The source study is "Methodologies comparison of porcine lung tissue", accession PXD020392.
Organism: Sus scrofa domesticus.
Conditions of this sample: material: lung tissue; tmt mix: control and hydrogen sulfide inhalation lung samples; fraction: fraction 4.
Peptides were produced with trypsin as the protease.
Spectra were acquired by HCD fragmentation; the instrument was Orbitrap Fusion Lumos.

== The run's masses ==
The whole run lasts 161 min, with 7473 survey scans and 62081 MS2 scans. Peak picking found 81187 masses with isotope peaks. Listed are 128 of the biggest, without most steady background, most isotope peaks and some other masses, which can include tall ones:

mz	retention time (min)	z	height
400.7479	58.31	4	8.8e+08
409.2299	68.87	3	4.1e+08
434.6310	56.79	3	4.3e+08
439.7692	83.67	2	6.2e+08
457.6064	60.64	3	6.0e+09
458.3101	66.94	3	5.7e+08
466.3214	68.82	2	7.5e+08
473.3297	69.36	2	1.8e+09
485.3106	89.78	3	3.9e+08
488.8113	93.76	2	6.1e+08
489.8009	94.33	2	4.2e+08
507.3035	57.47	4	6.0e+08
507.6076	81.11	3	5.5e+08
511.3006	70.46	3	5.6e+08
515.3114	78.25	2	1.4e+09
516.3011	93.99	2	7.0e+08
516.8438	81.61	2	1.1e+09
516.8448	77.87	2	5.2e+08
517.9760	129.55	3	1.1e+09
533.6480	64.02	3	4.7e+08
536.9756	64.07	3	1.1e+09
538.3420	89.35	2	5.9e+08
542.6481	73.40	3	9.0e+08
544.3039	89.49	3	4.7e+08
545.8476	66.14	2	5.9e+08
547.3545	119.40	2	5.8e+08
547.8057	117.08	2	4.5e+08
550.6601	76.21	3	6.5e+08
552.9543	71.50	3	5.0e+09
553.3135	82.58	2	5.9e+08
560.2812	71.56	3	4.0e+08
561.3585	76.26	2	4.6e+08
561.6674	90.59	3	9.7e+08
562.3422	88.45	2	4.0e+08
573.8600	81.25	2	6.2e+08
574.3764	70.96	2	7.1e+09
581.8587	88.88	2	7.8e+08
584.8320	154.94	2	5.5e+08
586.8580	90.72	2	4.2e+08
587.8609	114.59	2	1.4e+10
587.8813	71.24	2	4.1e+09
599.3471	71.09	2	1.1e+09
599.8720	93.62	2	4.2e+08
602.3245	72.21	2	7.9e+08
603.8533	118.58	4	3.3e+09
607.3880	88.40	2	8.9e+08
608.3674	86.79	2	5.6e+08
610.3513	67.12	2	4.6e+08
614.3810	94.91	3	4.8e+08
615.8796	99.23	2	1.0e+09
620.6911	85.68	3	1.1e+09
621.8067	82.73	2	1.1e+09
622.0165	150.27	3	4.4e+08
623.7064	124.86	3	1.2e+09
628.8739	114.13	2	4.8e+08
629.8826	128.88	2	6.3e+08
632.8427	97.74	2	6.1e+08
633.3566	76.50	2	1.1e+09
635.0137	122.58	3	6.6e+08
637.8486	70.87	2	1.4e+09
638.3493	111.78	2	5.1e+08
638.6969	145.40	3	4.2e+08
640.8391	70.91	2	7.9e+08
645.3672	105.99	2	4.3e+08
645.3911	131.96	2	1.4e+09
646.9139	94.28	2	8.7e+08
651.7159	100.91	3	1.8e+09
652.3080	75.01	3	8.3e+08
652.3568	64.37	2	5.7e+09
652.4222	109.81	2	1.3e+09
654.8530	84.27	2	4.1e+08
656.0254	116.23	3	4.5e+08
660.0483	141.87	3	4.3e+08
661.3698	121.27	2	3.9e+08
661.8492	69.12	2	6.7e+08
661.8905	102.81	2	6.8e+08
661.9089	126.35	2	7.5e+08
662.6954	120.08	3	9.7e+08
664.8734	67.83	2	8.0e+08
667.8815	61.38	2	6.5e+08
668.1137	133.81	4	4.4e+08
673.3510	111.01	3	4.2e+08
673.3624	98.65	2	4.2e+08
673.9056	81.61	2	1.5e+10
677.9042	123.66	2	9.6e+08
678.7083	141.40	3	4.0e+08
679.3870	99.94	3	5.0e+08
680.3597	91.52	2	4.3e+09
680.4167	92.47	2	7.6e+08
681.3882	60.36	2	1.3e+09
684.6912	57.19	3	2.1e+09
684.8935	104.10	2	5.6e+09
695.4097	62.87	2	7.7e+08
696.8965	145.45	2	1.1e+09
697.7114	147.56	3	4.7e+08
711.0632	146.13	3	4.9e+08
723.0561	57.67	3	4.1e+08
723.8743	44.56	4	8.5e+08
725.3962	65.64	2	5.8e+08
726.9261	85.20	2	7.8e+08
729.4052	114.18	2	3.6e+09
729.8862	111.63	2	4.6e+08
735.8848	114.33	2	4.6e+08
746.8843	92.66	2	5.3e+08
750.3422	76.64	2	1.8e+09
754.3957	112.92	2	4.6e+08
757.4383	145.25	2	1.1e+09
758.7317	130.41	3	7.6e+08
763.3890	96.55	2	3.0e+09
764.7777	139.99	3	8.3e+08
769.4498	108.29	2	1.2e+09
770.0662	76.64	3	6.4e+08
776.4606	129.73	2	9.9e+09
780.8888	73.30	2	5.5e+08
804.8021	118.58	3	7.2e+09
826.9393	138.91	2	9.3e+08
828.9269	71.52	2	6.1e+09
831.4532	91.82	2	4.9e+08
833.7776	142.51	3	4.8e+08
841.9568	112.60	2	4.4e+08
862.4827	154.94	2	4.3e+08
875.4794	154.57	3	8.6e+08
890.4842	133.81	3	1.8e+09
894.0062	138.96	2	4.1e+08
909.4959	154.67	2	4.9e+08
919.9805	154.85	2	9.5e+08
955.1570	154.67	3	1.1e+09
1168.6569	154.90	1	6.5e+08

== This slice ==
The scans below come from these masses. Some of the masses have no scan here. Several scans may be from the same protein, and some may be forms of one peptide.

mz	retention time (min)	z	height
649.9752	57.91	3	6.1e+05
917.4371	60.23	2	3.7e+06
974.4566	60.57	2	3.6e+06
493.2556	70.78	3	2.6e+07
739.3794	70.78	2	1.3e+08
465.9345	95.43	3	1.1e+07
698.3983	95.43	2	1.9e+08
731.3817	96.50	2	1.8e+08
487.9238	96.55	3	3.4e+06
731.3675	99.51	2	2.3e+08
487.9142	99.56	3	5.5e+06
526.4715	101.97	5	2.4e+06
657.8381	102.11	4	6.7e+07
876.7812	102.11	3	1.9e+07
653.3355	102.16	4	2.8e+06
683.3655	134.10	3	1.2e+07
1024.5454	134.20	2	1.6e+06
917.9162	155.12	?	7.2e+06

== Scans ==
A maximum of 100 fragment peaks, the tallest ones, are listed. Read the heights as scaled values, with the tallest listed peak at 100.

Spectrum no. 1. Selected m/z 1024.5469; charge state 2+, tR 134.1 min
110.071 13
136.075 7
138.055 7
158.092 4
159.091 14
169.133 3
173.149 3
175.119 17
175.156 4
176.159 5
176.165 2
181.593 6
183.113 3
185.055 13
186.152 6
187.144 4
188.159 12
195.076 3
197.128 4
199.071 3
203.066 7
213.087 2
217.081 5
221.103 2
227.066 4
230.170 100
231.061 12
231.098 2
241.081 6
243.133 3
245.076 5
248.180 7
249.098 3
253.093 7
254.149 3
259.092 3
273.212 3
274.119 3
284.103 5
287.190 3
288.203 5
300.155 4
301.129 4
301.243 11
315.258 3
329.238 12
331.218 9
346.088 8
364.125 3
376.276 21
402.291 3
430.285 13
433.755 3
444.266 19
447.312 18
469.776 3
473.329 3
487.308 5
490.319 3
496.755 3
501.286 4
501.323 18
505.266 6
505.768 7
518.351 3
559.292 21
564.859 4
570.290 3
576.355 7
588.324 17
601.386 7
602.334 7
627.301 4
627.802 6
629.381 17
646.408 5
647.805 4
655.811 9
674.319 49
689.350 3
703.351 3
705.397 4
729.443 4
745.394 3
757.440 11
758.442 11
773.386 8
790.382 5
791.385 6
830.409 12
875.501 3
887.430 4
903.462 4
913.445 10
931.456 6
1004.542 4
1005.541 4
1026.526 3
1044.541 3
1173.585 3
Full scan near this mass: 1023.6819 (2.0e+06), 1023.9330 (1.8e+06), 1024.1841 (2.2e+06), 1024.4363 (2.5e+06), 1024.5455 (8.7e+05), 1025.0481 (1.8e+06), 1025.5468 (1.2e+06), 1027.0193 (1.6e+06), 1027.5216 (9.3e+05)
Peak annotations:
376.276 y1 +K[TMT6plex]
447.312 y2 +A
576.355 y3 +E
705.397 y4 +E
875.501 y6 +GL
1004.542 y7 +E
745.394 y12^2
329.238 b1 +[TMT6plex]-V
444.266 b2 +D
559.292 b3 +D
674.319 b4 +D
773.386 b5 +V
830.409 b6 +G
931.456 b7 +T
1044.541 b8 +I
1173.585 b9 +E
430.285 y2-NH3
913.445 b7-H2O
1026.526 b8-H2O
301.243 a1
903.462 a7
300.155 internal IEG
346.088 internal DDD
230.170 whole tag
1005.541 y7 iso1
Best candidate: [TMT6plex]-VDDDVGTIEGLEEAK[TMT6plex], 99%
Source protein: Myosin-10 (A0A480HB69)

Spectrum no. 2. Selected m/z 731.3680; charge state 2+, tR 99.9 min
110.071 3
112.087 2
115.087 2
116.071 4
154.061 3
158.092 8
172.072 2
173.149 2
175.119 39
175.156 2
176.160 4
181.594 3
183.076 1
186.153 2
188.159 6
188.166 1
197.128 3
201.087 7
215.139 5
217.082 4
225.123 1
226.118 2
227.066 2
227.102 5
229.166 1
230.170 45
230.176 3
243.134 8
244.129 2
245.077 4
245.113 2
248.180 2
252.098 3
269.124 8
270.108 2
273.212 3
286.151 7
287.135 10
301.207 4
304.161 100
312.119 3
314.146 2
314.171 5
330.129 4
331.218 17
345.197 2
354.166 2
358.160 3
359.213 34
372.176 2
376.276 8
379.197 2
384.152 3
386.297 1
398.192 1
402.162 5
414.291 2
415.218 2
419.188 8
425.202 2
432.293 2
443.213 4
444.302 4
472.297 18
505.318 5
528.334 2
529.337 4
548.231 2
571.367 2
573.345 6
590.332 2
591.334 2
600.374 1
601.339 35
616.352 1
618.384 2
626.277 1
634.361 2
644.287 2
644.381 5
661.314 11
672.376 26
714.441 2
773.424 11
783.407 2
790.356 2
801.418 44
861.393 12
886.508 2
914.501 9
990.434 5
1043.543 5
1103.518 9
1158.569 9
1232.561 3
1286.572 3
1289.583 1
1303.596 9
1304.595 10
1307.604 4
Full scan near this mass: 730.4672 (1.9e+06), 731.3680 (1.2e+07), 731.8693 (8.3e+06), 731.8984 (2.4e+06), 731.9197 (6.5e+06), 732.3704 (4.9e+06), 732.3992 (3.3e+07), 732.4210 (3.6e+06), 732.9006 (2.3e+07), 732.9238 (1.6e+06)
Peak annotations:
175.119 y1 +R
304.161 y2 +E
419.188 y3 +D
548.231 y4 +E
661.314 y5 +L
790.356 y6 +E
861.393 y7 +A
990.434 y8 +E
1103.518 y9 +L
359.213 b1 +[TMT6plex]-E
472.297 b2 +L
601.339 b3 +E
672.376 b4 +A
801.418 b5 +E
914.501 b6 +L
1043.543 b7 +E
1158.569 b8 +D
158.092 y1-NH3
286.151 y2-H2O
287.135 y2-NH3
402.162 y3-NH3
644.287 y5-NH3
783.407 b5-H2O
331.218 a1
444.302 a2
573.345 a3
644.381 a4
773.424 a5
886.508 a6
183.076 internal EA-H2O
201.087 internal EA
215.139 internal LE-CO
217.082 internal ED-CO
225.123 internal LE-H2O
227.066 internal ED-H2O
243.134 internal LE
245.077 internal ED
312.119 internal EAE-H2O
314.171 internal LEA
330.129 internal EAE
354.166 internal ELE-H2O
358.160 internal LED
372.176 internal ELE
443.213 internal LEAE
112.087 Imm-R-NH3
230.170 whole tag
Best candidate: [TMT6plex]-ELEAELEDER, 99%
Source protein: Myosin-10 (A0A480HB69)

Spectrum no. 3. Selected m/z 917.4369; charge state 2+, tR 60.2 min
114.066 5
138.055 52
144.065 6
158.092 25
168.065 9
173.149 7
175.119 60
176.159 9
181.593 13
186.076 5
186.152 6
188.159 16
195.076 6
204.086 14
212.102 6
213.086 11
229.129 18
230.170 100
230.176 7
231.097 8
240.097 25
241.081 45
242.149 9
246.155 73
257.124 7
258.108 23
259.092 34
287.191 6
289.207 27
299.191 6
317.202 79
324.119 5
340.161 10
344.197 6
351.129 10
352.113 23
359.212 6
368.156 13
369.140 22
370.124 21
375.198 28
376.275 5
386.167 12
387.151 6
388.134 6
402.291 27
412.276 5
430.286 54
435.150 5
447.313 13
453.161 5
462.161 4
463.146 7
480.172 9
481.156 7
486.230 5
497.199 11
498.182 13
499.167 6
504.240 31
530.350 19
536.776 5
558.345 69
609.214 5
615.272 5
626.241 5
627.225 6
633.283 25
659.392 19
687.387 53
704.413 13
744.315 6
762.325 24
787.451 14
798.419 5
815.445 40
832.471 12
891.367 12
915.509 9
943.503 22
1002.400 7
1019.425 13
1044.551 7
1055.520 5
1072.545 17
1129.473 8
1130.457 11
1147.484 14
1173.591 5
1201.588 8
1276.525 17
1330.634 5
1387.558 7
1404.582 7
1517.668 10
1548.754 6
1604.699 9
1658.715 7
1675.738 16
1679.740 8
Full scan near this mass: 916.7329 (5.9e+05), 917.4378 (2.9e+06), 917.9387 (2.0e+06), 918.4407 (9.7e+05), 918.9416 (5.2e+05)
Peak annotations:
175.119 y1 +R
246.155 y2 +A
375.198 y3 +E
504.240 y4 +E
633.283 y5 +E
762.325 y6 +E
891.367 y7 +E
1019.425 y8 +Q
1147.484 y9 +Q
1276.525 y10 +E
1404.582 y11 +Q
1517.668 y12 +L
317.202 b1 +[TMT6plex]-S
430.286 b2 +L
558.345 b3 +Q
687.387 b4 +E
815.445 b5 +Q
943.503 b6 +Q
1072.545 b7 +E
1201.588 b8 +E
1330.634 b9 +E
158.092 y1-NH3
229.129 y2-NH3
486.230 y4-H2O
615.272 y5-H2O
744.315 y6-H2O
1002.400 y8-NH3
1129.473 y9-H2O
1130.457 y9-NH3
1387.558 y11-NH3
412.276 b2-H2O
798.419 b5-NH3
1055.520 b7-NH3
289.207 a1
402.291 a2
530.350 a3
659.392 a4
787.451 a5
915.509 a6
1044.551 a7
1173.591 a8
231.097 internal EE-CO
240.097 internal QE-H2O
241.081 internal EE-H2O
242.149 internal LQ
257.124 internal QQ
258.108 internal QE
259.092 internal EE
368.156 internal QEQ-H2O
369.140 internal QEE-H2O
370.124 internal EEE-H2O
386.167 internal QEQ
387.151 internal QEE
388.134 internal EEE
230.170 whole tag
Best candidate: [TMT6plex]-SLQEQQEEEEEAR, 99%
Source protein: Myosin-10 (A0A480HB69)

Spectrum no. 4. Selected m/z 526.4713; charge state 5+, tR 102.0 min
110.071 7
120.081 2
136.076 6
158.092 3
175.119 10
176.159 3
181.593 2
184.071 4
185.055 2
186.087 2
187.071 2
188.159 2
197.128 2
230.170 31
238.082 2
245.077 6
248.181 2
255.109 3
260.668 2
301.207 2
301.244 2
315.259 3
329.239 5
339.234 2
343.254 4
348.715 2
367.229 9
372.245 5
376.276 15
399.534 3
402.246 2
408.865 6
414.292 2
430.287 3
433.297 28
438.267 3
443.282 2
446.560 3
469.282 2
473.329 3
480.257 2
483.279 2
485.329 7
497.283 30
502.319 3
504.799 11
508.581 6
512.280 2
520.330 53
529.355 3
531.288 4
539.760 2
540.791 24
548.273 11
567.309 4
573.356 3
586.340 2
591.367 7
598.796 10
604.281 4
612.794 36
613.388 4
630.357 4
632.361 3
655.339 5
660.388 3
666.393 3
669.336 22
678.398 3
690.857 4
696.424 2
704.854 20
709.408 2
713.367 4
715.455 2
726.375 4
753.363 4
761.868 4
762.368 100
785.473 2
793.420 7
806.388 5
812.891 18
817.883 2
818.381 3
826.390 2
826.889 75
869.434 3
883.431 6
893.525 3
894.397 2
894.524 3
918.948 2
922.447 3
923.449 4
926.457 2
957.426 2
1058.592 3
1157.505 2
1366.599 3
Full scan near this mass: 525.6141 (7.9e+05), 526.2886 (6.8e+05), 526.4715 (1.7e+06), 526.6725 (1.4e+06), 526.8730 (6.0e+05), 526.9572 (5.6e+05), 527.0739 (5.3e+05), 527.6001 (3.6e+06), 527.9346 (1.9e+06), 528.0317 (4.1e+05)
Peak annotations:
376.276 y1 +K[TMT6plex]
433.297 y2 +G
520.330 y3 +S
260.668 y3^2
591.367 y4 +A
678.398 y5 +S
367.229 b1 +[TMT6plex]-H
438.267 b2 +A
567.309 b3 +E
548.273 b7^2
612.794 b8^2 +E
408.865 b8^3
669.336 b9^2 +L
446.560 b9^3
704.854 b10^2 +A
762.368 b11^2 +D
508.581 b11^3
826.889 b12^2 +E
883.431 b13^2 +I
918.948 b14^2 +A
502.319 y3-H2O
573.356 y4-H2O
660.388 y5-H2O
539.760 b7-NH3^2
604.281 b8-NH3^2
753.363 b11-H2O^2
817.883 b12-H2O^2
818.381 b12-NH3^2
339.234 a1
158.092 internal AN-CO
186.087 internal AN
187.071 internal AD
245.077 internal DE
110.071 Imm-H
230.170 whole tag
Best candidate: [TMT6plex]-HAEQERDELADEIANSASGK[TMT6plex], 99%
Source protein: Myosin-10 (A0A480HB69)

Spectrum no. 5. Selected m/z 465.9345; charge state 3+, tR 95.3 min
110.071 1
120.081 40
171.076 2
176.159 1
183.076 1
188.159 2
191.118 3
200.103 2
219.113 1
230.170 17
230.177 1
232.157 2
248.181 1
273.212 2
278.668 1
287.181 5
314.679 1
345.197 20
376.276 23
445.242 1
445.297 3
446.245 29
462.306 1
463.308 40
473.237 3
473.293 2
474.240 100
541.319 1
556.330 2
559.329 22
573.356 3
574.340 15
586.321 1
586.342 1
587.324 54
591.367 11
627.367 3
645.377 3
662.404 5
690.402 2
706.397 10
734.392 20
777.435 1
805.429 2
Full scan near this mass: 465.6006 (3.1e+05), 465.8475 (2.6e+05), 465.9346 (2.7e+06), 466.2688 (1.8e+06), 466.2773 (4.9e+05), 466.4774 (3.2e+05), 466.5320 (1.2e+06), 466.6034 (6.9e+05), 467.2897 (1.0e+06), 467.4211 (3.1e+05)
Peak annotations:
376.276 y1 +K[TMT6plex]
463.308 y2 +S
232.157 y2^2
591.367 y3 +Q
662.404 y4 +A
345.197 b1 +[TMT6plex]-D
474.240 b2 +E
587.324 b3 +I
734.392 b4 +F
805.429 b5 +A
445.297 y2-H2O
573.356 y3-H2O
574.340 y3-NH3
287.181 y3-H2O^2
645.377 y4-NH3
446.245 a2
559.329 a3
706.397 a4
777.435 a5
191.118 internal FA-CO
200.103 internal AQ
219.113 internal FA
120.081 Imm-F
230.170 whole tag
Best candidate: [TMT6plex]-DEIFAQSK[TMT6plex], 99%
Source protein: Myosin-10 (A0A480HB69)

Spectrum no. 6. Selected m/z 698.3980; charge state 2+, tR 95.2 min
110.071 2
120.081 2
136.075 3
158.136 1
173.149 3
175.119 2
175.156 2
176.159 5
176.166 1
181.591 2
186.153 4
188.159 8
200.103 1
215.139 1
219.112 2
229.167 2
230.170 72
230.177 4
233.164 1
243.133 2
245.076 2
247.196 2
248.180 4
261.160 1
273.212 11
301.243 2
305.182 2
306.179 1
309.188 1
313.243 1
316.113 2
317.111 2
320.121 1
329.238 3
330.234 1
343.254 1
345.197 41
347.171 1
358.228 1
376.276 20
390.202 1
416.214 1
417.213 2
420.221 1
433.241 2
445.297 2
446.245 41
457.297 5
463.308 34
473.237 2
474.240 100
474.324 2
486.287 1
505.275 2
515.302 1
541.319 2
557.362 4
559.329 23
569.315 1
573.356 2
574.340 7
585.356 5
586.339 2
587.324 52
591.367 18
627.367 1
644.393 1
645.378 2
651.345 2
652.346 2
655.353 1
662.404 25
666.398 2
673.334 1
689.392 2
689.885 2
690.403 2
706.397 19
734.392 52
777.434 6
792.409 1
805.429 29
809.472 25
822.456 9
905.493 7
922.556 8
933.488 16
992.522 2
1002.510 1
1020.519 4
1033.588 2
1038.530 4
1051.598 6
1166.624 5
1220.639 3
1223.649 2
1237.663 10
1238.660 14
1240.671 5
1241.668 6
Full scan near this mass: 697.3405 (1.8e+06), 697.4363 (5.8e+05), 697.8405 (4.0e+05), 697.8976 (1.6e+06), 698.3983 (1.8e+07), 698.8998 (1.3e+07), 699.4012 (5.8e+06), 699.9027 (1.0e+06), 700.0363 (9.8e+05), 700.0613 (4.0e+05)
Same neutral mass as scan 5, in a different charge state and at about the same time. The peaks in common include that scan's b2, b3, b4, b5, y1, y2, y3 and y4.
Peak annotations:
376.276 y1 +K[TMT6plex]
463.308 y2 +S
591.367 y3 +Q
662.404 y4 +A
809.472 y5 +F
922.556 y6 +I
1051.598 y7 +E
345.197 b1 +[TMT6plex]-D
474.240 b2 +E
587.324 b3 +I
734.392 b4 +F
805.429 b5 +A
933.488 b6 +Q
1020.519 b7 +S
445.297 y2-H2O
573.356 y3-H2O
574.340 y3-NH3
644.393 y4-H2O
645.378 y4-NH3
1033.588 y7-H2O
569.315 b3-H2O
1002.510 b7-H2O
446.245 a2
559.329 a3
706.397 a4
777.434 a5
905.493 a6
992.522 a7
689.392 precursor-H2O^2
689.885 precursor-NH3^2
200.103 internal AQ
215.139 internal EI-CO
219.112 internal FA
233.164 internal IF-CO
243.133 internal EI
261.160 internal IF
347.171 internal FAQ
390.202 internal EIF
120.081 Imm-F
230.170 whole tag
Best candidate: [TMT6plex]-DEIFAQSK[TMT6plex], 99%
Source protein: Myosin-10 (A0A480HB69)

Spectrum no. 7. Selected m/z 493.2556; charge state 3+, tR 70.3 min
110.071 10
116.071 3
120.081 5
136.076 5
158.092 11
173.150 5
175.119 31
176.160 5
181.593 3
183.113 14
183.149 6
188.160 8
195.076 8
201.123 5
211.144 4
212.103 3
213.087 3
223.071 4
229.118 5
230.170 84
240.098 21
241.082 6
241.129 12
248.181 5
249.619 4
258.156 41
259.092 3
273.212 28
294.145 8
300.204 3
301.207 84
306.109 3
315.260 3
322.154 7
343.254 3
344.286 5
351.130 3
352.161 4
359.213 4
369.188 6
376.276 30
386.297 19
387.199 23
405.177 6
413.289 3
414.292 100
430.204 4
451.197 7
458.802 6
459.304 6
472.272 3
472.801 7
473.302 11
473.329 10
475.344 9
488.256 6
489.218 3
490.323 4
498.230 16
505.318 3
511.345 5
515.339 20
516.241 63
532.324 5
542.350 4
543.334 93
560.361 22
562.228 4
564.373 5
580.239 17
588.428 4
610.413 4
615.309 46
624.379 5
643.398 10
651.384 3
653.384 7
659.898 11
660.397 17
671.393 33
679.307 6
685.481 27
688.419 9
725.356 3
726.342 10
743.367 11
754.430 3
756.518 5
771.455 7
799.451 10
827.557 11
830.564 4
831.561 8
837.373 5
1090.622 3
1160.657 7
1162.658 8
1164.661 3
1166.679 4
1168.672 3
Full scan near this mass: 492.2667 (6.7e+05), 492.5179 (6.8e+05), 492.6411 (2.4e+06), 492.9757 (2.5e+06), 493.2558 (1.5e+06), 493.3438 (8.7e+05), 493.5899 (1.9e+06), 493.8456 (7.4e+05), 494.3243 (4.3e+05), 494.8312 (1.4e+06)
Peak annotations:
175.119 y1 +R
322.154 y2 +M[Oxidation]
451.197 y3 +E
580.239 y4 +E
679.307 y5 +V
301.207 b1 +[TMT6plex]-A
414.292 b2 +L
543.334 b3 +E
671.393 b4 +Q
799.451 b5 +Q
158.092 y1-NH3
258.156 y2-CH4SO
387.199 y3-CH4SO
516.241 y4-CH4SO
562.228 y4-H2O
615.309 y5-CH4SO
743.367 y6-CH4SO
653.384 b4-H2O
273.212 a1
386.297 a2
515.339 a3
643.398 a4
771.455 a5
230.170 whole tag
Best candidate: [TMT6plex]-ALEQQVEEM[Oxidation]R, 99%
Source protein: Myosin-10 (A0A480HB69)

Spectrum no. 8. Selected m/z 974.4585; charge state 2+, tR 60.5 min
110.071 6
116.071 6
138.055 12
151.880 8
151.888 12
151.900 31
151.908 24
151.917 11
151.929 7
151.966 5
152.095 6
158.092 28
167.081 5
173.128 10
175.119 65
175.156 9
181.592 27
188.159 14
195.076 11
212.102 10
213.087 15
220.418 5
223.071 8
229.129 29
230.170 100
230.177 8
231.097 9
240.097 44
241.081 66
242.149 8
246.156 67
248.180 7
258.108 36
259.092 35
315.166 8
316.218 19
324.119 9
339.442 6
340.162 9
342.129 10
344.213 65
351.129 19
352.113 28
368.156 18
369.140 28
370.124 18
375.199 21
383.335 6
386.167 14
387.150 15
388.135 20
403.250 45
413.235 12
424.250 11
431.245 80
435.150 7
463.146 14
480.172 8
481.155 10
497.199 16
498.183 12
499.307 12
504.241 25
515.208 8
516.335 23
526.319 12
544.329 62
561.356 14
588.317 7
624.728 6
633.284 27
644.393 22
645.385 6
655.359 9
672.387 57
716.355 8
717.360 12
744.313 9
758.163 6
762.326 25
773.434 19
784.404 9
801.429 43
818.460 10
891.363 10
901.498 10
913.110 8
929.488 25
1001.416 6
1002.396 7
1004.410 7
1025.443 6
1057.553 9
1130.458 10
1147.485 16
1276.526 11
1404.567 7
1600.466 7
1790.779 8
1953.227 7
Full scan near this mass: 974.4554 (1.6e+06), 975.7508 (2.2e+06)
Compared with scan 3, this peptide measures about 114.04 Da heavier. The peaks in common include scan 3's y2, y3, y4, y5, y6, y7, y9 and y10. Shifted by that mass: scan 3's b1 to 431.245 (b2 here), b2 to 544.329 (b3 here), b3 to 672.387 (b4 here), b4 to 801.429 (b5 here), b5 to 929.488 (b6 here).
Peak annotations:
175.119 y1 +R
246.156 y2 +A
375.199 y3 +E
504.241 y4 +E
633.284 y5 +E
762.326 y6 +E
891.363 y7 +E
1147.485 y9 +QQ
1276.526 y10 +E
344.213 b1 +[TMT6plex]-N
431.245 b2 +S
544.329 b3 +L
672.387 b4 +Q
801.429 b5 +E
929.488 b6 +Q
1057.553 b7 +Q
158.092 y1-NH3
229.129 y2-NH3
744.313 y6-H2O
1001.416 y8-H2O
1002.396 y8-NH3
1130.458 y9-NH3
413.235 b2-H2O
526.319 b3-H2O
655.359 b4-NH3
784.404 b5-NH3
316.218 a1
403.250 a2
516.335 a3
644.393 a4
773.434 a5
901.498 a6
231.097 internal EE-CO
240.097 internal QE-H2O
241.081 internal EE-H2O
242.149 internal LQ
258.108 internal QE
259.092 internal EE
368.156 internal QEQ-H2O
369.140 internal QEE-H2O
370.124 internal EEE-H2O
386.167 internal QEQ
387.150 internal QEE
388.135 internal EEE
515.208 internal EQQE
230.170 whole tag
Best candidate: [TMT6plex]-NSLQEQQEEEEEAR, 99%
Source protein: Myosin-10 (A0A480HB69)

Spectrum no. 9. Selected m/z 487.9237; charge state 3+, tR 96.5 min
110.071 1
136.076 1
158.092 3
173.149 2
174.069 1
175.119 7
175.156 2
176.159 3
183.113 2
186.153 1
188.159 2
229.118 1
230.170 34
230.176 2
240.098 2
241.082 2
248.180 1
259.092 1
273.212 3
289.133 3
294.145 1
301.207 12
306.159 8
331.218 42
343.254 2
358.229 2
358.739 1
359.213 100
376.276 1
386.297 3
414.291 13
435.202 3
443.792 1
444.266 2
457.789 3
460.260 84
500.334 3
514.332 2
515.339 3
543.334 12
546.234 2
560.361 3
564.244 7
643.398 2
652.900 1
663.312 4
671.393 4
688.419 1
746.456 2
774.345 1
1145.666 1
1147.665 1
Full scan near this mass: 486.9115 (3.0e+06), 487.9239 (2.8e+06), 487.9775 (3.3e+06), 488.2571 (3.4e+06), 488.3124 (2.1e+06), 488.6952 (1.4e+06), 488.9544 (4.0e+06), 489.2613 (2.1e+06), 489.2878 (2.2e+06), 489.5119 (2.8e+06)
Against scan 7, the neutral mass is about 16.00 Da lighter. The peaks in common include scan 7's b1, b2, b3, b4 and y1. Shifted by that mass: scan 7's y2 to 306.159, y3 to 435.202, y4 to 564.244, y5 to 663.312.
Peak annotations:
175.119 y1 +R
306.159 y2 +M
435.202 y3 +E
564.244 y4 +E
663.312 y5 +V
301.207 b1 +[TMT6plex]-A
414.291 b2 +L
543.334 b3 +E
671.393 b4 +Q
158.092 y1-NH3
289.133 y2-NH3
546.234 y4-H2O
774.345 y6-NH3
273.212 a1
386.297 a2
515.339 a3
643.398 a4
230.170 whole tag
Best candidate: [TMT6plex]-ALEQQVEEMR, 99%
Source protein: Myosin-10 (A0A480HB69)

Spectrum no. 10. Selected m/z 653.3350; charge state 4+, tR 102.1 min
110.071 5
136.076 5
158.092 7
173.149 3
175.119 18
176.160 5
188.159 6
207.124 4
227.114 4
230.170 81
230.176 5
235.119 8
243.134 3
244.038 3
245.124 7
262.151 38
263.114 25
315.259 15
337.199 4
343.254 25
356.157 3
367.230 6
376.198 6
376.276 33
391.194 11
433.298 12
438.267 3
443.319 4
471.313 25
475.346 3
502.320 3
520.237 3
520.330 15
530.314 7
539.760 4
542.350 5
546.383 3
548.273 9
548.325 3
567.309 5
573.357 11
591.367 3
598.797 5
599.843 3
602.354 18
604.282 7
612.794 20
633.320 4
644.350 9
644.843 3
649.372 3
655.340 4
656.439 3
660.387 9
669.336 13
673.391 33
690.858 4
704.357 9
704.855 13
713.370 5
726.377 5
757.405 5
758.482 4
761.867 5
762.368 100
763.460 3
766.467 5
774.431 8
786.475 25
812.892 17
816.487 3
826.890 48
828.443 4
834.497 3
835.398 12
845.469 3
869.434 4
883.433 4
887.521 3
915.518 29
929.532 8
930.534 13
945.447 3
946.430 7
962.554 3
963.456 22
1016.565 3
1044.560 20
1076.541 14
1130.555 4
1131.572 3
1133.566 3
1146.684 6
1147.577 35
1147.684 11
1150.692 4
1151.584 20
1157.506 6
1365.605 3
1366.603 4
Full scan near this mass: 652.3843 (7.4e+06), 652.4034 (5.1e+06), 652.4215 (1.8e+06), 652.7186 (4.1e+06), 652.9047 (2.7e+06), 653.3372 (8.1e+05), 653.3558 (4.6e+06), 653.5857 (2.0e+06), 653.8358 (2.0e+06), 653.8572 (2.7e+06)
Against scan 4, the neutral mass is about 18.01 Da lighter. The peaks in common include that scan's b10^2, b11^2, b12^2, b13^2, y1, y2, y3 and y4. Shifted by that mass: scan 4's y5 to 660.387.
Peak annotations:
376.276 y1 +K[TMT6plex]
433.298 y2 +G
520.330 y3 +S
591.367 y4 +A
660.387 y5 +S[Dehydrated]
774.431 y6 +N
845.469 y7 +A
367.230 b1 +[TMT6plex]-H
438.267 b2 +A
567.309 b3 +E
548.273 b7^2
612.794 b8^2 +E
669.336 b9^2 +L
704.855 b10^2 +A
762.368 b11^2 +D
826.890 b12^2 +E
883.433 b13^2 +I
502.320 y3-H2O
573.357 y4-H2O
757.405 y6-NH3
828.443 y7-NH3
539.760 b7-NH3^2
604.282 b8-NH3^2
110.071 Imm-H
230.170 whole tag
Best candidate: [TMT6plex]-HAEQERDELADEIANS[Dehydrated]ASGK[TMT6plex], 85%
Source protein: Myosin-10 (A0A480HB69)

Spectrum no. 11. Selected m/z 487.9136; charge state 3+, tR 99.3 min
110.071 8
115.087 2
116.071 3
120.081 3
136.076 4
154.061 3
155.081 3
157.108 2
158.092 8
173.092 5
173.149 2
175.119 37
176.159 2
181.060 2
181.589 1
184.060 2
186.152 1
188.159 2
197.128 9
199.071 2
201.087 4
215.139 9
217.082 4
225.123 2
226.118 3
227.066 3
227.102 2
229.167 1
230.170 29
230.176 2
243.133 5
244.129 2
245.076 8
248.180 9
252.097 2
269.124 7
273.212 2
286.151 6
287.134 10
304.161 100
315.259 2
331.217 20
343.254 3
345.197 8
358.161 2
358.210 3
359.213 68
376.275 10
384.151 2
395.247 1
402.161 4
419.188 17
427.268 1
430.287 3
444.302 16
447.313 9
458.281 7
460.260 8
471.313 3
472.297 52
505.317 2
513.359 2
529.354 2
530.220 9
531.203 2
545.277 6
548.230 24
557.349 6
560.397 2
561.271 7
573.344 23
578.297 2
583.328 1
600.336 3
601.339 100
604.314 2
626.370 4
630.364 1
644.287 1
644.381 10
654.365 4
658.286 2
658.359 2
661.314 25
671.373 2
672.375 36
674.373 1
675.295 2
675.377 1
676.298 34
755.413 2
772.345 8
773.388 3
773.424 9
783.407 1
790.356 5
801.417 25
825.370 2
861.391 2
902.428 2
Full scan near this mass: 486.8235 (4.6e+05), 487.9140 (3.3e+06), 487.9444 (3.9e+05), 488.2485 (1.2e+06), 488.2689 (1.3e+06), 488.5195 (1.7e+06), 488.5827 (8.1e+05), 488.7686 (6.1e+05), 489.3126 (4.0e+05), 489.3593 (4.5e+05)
The same neutral mass as scan 2, at another charge. Recurring here: scan 2's b5, y1, y2, y3, y4, y5, y6 and y7.
Peak annotations:
175.119 y1 +R
304.161 y2 +E
419.188 y3 +D
548.230 y4 +E
661.314 y5 +L
790.356 y6 +E
861.391 y7 +A
359.213 b1 +[TMT6plex]-E
472.297 b2 +L
601.339 b3 +E
672.375 b4 +A
801.417 b5 +E
157.108 y1-H2O
158.092 y1-NH3
286.151 y2-H2O
287.134 y2-NH3
402.161 y3-NH3
530.220 y4-H2O
531.203 y4-NH3
644.287 y5-NH3
772.345 y6-H2O
583.328 b3-H2O
654.365 b4-H2O
783.407 b5-H2O
331.217 a1
444.302 a2
573.344 a3
644.381 a4
773.424 a5
173.092 internal EA-CO
201.087 internal EA
215.139 internal LE-CO
217.082 internal ED-CO
225.123 internal LE-H2O
227.066 internal ED-H2O
243.133 internal LE
245.076 internal ED
358.161 internal LED
230.170 whole tag
Best candidate: [TMT6plex]-ELEAELEDER, 99%
Source protein: Myosin-10 (A0A480HB69)

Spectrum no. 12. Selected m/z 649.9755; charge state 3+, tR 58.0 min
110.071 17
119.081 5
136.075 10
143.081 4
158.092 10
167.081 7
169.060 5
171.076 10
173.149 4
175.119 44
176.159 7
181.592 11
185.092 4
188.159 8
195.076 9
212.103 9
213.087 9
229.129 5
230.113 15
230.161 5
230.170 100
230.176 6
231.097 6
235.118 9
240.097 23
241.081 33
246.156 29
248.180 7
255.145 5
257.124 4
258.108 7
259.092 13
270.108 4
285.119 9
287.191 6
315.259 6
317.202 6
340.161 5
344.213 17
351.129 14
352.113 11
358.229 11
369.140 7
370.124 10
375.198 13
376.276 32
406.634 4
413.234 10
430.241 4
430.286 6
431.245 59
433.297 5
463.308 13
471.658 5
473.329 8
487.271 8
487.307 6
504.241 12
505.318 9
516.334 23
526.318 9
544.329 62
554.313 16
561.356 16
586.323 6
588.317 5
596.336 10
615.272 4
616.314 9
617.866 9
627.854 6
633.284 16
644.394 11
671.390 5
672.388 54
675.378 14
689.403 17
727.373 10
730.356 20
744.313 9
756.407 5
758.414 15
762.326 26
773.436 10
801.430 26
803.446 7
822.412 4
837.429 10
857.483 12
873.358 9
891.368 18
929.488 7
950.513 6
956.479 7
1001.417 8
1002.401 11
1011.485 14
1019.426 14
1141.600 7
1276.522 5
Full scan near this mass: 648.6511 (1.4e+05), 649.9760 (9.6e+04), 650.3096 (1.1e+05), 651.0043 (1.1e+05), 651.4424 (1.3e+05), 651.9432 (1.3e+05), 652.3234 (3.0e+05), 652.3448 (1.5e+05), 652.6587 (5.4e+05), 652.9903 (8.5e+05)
Same neutral mass as scan 8, at another charge, but 3 min earlier. Shared peaks include that scan's y1, y2, y3, y4, y5, y6, y7 and y10.
Peak annotations:
175.119 y1 +R
246.156 y2 +A
375.198 y3 +E
504.241 y4 +E
633.284 y5 +E
762.326 y6 +E
891.368 y7 +E
1019.426 y8 +Q
1276.522 y10 +EQ
344.213 b1 +[TMT6plex]-N
431.245 b2 +S
544.329 b3 +L
672.388 b4 +Q
801.430 b5 +E
929.488 b6 +Q
158.092 y1-NH3
229.129 y2-NH3
615.272 y5-H2O
744.313 y6-H2O
873.358 y7-H2O
1001.417 y8-H2O
1002.401 y8-NH3
413.234 b2-H2O
526.318 b3-H2O
516.334 a3
644.394 a4
773.436 a5
230.170 whole tag
Best candidate: [TMT6plex]-NSLQEQQEEEEEAR, 99%
Source protein: Myosin-10 (A0A480HB69)

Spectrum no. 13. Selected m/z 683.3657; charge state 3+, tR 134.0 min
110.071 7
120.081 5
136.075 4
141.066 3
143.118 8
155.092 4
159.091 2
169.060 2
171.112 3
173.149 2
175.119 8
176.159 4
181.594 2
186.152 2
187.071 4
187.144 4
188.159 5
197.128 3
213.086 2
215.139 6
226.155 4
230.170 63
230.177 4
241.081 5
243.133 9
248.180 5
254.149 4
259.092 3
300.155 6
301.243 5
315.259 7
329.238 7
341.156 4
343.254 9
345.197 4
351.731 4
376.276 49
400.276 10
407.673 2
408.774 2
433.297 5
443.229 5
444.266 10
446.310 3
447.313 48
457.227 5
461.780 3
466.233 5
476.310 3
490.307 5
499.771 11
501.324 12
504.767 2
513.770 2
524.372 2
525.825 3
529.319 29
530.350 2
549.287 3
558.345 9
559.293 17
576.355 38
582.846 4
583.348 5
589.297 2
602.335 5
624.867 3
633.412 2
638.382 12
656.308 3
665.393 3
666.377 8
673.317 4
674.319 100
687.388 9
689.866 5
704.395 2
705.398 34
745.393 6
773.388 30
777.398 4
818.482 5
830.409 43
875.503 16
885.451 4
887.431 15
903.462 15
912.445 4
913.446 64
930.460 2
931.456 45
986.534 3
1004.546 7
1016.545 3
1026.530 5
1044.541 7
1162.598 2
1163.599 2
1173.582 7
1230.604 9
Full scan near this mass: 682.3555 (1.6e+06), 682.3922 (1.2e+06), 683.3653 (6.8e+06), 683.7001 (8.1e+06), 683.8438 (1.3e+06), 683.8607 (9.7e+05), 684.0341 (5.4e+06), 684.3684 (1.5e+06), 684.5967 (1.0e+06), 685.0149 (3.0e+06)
Same neutral mass as scan 1, at another charge and at about the same time. Shared peaks include scan 1's b8, b9, y1, y2, y3, y4, y6 and y7.
Peak annotations:
376.276 y1 +K[TMT6plex]
447.313 y2 +A
576.355 y3 +E
705.398 y4 +E
818.482 y5 +L
875.503 y6 +G
1004.546 y7 +E
329.238 b1 +[TMT6plex]-V
444.266 b2 +D
559.293 b3 +D
674.319 b4 +D
773.388 b5 +V
830.409 b6 +G
931.456 b7 +T
1044.541 b8 +I
1173.582 b9 +E
1230.604 b10 +G
558.345 y3-H2O
687.388 y4-H2O
986.534 y7-H2O
656.308 b4-H2O
913.446 b7-H2O
1026.530 b8-H2O
301.243 a1
745.393 a5
903.462 a7
1016.545 a8
143.118 internal GL-CO
169.060 internal EG-H2O
171.112 internal GL
187.071 internal EG
187.144 internal TI-CO
197.128 internal TI-H2O
215.139 internal TI
241.081 internal EE-H2O
243.133 internal IE
259.092 internal EE
300.155 internal IEG
230.170 whole tag
Best candidate: [TMT6plex]-VDDDVGTIEGLEEAK[TMT6plex], 99%
Source protein: Myosin-10 (A0A480HB69)

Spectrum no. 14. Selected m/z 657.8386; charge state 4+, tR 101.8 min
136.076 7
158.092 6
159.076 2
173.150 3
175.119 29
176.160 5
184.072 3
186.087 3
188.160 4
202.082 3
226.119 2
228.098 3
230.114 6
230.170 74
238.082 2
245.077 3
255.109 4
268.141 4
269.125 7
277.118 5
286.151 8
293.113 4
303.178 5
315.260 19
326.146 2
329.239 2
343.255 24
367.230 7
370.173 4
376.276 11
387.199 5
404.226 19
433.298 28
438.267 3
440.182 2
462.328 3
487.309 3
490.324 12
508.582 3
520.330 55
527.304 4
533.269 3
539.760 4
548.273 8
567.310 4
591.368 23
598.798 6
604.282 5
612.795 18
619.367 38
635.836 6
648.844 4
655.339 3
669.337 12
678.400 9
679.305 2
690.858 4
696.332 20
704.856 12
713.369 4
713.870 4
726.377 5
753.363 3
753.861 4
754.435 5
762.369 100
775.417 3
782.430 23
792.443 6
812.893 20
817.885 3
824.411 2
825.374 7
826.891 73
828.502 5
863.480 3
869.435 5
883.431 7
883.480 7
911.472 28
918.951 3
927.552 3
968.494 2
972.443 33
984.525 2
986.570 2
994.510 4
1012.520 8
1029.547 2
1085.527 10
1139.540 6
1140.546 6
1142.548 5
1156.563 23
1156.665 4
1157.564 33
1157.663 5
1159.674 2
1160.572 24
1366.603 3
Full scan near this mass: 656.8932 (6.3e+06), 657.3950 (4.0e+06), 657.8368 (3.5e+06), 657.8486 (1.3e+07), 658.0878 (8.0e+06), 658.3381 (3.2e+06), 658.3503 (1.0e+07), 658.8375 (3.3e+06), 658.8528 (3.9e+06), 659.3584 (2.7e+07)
Same neutral mass as scan 4, in a different charge state and at about the same time. Shared peaks include scan 4's b12^2, b13^2, b14^2, y1, y2, y3, y4 and y5.
Peak annotations:
376.276 y1 +K[TMT6plex]
433.298 y2 +G
520.330 y3 +S
591.368 y4 +A
678.400 y5 +S
792.443 y6 +N
863.480 y7 +A
367.230 b1 +[TMT6plex]-H
438.267 b2 +A
567.310 b3 +E
824.411 b5 +QE
548.273 b7^2 +RD
612.795 b8^2 +E
669.337 b9^2 +L
704.856 b10^2 +A
762.369 b11^2 +D
508.582 b11^3
826.891 b12^2 +E
883.431 b13^2 +I
918.951 b14^2 +A
775.417 y6-NH3
539.760 b7-NH3^2
604.282 b8-NH3^2
753.363 b11-H2O^2
753.861 b11-NH3^2
817.885 b12-H2O^2
230.170 whole tag
Best candidate: [TMT6plex]-HAEQERDELADEIANSASGK[TMT6plex], 99%
Source protein: Myosin-10 (A0A480HB69)
Likely also present: [TMT6plex]-IFEYETQR/2 at m/z 657.85, with y1 175.119, y2 303.178, y3 404.226, b2 490.324, y4 533.269, b3 619.367, y5 696.332, b4 782.430, y6 825.374, b5 911.472, y7 972.443, b6 1012.520

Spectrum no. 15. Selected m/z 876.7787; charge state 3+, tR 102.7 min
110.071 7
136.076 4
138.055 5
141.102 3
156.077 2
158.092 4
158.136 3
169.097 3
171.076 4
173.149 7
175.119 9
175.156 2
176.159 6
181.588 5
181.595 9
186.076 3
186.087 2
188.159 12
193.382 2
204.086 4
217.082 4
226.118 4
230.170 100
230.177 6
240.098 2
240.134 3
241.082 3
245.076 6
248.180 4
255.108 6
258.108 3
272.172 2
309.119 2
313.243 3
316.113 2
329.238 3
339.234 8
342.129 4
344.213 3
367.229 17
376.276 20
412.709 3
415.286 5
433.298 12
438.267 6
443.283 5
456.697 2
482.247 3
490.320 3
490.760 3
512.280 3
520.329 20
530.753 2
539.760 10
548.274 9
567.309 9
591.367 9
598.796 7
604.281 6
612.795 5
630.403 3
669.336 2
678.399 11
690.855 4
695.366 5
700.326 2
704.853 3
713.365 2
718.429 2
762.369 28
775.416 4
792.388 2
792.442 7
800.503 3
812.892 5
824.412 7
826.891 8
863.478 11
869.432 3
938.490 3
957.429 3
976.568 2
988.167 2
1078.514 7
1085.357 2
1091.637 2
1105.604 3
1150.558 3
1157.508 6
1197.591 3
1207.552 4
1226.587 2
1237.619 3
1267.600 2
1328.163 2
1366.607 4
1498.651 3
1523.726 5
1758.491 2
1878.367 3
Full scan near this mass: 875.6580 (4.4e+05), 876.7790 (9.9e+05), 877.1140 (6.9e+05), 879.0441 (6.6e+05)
Same neutral mass as scan 4, at another charge. The peaks in common include scan 4's b10^2, b11^2, b12^2, y1, y2, y3, y4 and y5.
Peak annotations:
376.276 y1 +K[TMT6plex]
433.298 y2 +G
520.329 y3 +S
591.367 y4 +A
678.399 y5 +S
792.442 y6 +N
863.478 y7 +A
976.568 y8 +I
1105.604 y9 +E
367.229 b1 +[TMT6plex]-H
438.267 b2 +A
567.309 b3 +E
695.366 b4 +Q
824.412 b5 +E
412.709 b5^2
490.760 b6^2 +R
548.274 b7^2 +D
612.795 b8^2 +E
669.336 b9^2 +L
704.853 b10^2 +A
1523.726 b11 +D
762.369 b11^2
826.891 b12^2 +E
415.286 y2-H2O
775.416 y6-NH3
482.247 b6-NH3^2
1078.514 b7-NH3
539.760 b7-NH3^2
1207.552 b8-NH3
604.281 b8-NH3^2
339.234 a1
158.092 internal AN-CO
186.087 internal AN
217.082 internal DE-CO
240.098 internal EQ-H2O
245.076 internal DE
258.108 internal EQ
316.113 internal ADE
110.071 Imm-H
230.170 whole tag
Best candidate: [TMT6plex]-HAEQERDELADEIANSASGK[TMT6plex], 99%
Source protein: Myosin-10 (A0A480HB69)

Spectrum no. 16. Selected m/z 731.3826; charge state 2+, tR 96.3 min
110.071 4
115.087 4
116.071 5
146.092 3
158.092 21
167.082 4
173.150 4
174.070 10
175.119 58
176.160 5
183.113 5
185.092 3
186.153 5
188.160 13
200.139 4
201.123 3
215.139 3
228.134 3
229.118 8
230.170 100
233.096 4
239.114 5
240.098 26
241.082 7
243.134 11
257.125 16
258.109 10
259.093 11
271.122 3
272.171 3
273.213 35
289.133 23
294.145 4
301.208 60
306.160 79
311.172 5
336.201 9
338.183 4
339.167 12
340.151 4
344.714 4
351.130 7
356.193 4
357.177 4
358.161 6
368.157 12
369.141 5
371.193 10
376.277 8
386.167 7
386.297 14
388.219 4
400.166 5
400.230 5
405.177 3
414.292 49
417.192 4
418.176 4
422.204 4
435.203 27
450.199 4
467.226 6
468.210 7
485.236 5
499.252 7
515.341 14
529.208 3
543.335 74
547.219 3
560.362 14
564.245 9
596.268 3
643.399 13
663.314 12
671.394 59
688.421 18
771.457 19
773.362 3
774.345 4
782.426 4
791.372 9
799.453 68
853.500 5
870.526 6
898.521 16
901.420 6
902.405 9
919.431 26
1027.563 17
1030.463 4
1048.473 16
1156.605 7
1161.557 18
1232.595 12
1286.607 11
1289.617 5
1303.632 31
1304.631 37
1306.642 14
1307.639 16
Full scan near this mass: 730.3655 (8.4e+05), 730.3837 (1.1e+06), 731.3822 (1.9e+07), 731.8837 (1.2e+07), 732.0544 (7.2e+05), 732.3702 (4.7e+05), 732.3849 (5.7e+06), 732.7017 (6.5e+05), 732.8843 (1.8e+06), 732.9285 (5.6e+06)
The same neutral mass as scan 9, in a different charge state and at about the same time. The peaks in common include scan 9's b2, b3, b4, y1, y2, y3, y4 and y5.
Peak annotations:
175.119 y1 +R
306.160 y2 +M
435.203 y3 +E
564.245 y4 +E
663.314 y5 +V
791.372 y6 +Q
919.431 y7 +Q
1048.473 y8 +E
1161.557 y9 +L
301.208 b1 +[TMT6plex]-A
414.292 b2 +L
543.335 b3 +E
671.394 b4 +Q
799.453 b5 +Q
898.521 b6 +V
1027.563 b7 +E
1156.605 b8 +E
158.092 y1-NH3
289.133 y2-NH3
417.192 y3-H2O
418.176 y3-NH3
547.219 y4-NH3
773.362 y6-H2O
774.345 y6-NH3
901.420 y7-H2O
902.405 y7-NH3
1030.463 y8-H2O
782.426 b5-NH3
273.213 a1
386.297 a2
515.341 a3
643.399 a4
771.457 a5
870.526 a6
200.139 internal QV-CO
201.123 internal VE-CO
215.139 internal LE-CO
228.134 internal QV
229.118 internal VE
240.098 internal EQ-H2O
241.082 internal EE-H2O
243.134 internal LE
257.125 internal QQ
258.109 internal EQ
259.093 internal EE
339.167 internal QVE-H2O
340.151 internal VEE-H2O
356.193 internal QQV
357.177 internal QVE
358.161 internal VEE
368.157 internal EQQ-H2O
371.193 internal LEQ
386.167 internal EQQ
485.236 internal EQQV
499.252 internal LEQQ
230.170 whole tag
Best candidate: [TMT6plex]-ALEQQVEEMR, 99%
Source protein: Myosin-10 (A0A480HB69)

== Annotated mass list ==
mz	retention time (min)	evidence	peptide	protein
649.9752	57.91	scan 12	[TMT6plex]-NSLQEQQEEEEEAR	Myosin-10 (A0A480HB69)
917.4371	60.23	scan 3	[TMT6plex]-SLQEQQEEEEEAR	Myosin-10 (A0A480HB69)
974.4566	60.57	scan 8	[TMT6plex]-NSLQEQQEEEEEAR	Myosin-10 (A0A480HB69)
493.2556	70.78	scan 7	[TMT6plex]-ALEQQVEEM[Oxidation]R	Myosin-10 (A0A480HB69)
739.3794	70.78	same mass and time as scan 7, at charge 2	[TMT6plex]-ALEQQVEEM[Oxidation]R	Myosin-10 (A0A480HB69)
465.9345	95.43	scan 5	[TMT6plex]-DEIFAQSK[TMT6plex]	Myosin-10 (A0A480HB69)
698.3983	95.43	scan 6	[TMT6plex]-DEIFAQSK[TMT6plex]	Myosin-10 (A0A480HB69)
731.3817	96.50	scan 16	[TMT6plex]-ALEQQVEEMR	Myosin-10 (A0A480HB69)
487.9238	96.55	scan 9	[TMT6plex]-ALEQQVEEMR	Myosin-10 (A0A480HB69)
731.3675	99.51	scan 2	[TMT6plex]-ELEAELEDER	Myosin-10 (A0A480HB69)
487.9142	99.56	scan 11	[TMT6plex]-ELEAELEDER	Myosin-10 (A0A480HB69)
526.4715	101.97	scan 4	[TMT6plex]-HAEQERDELADEIANSASGK[TMT6plex]	Myosin-10 (A0A480HB69)
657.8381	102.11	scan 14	[TMT6plex]-HAEQERDELADEIANSASGK[TMT6plex]	Myosin-10 (A0A480HB69)
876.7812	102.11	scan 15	[TMT6plex]-HAEQERDELADEIANSASGK[TMT6plex]	Myosin-10 (A0A480HB69)
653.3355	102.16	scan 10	[TMT6plex]-HAEQERDELADEIANS[Dehydrated]ASGK[TMT6plex]	Myosin-10 (A0A480HB69)
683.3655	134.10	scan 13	[TMT6plex]-VDDDVGTIEGLEEAK[TMT6plex]	Myosin-10 (A0A480HB69)
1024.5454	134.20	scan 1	[TMT6plex]-VDDDVGTIEGLEEAK[TMT6plex]	Myosin-10 (A0A480HB69)
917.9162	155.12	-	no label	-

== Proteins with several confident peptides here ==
- Scans 1, 2, 3, 4, 5, 6, 7, 8, 9, 10, 11, 12, 13, 14, 15 and 16: 7 peptides of Myosin-10 (A0A480HB69). These scans cover residues 1339-1352, 1373-1387, 1529-1538, 1593-1602, 1662-1669 and 1698-1717 of its 2044 residues.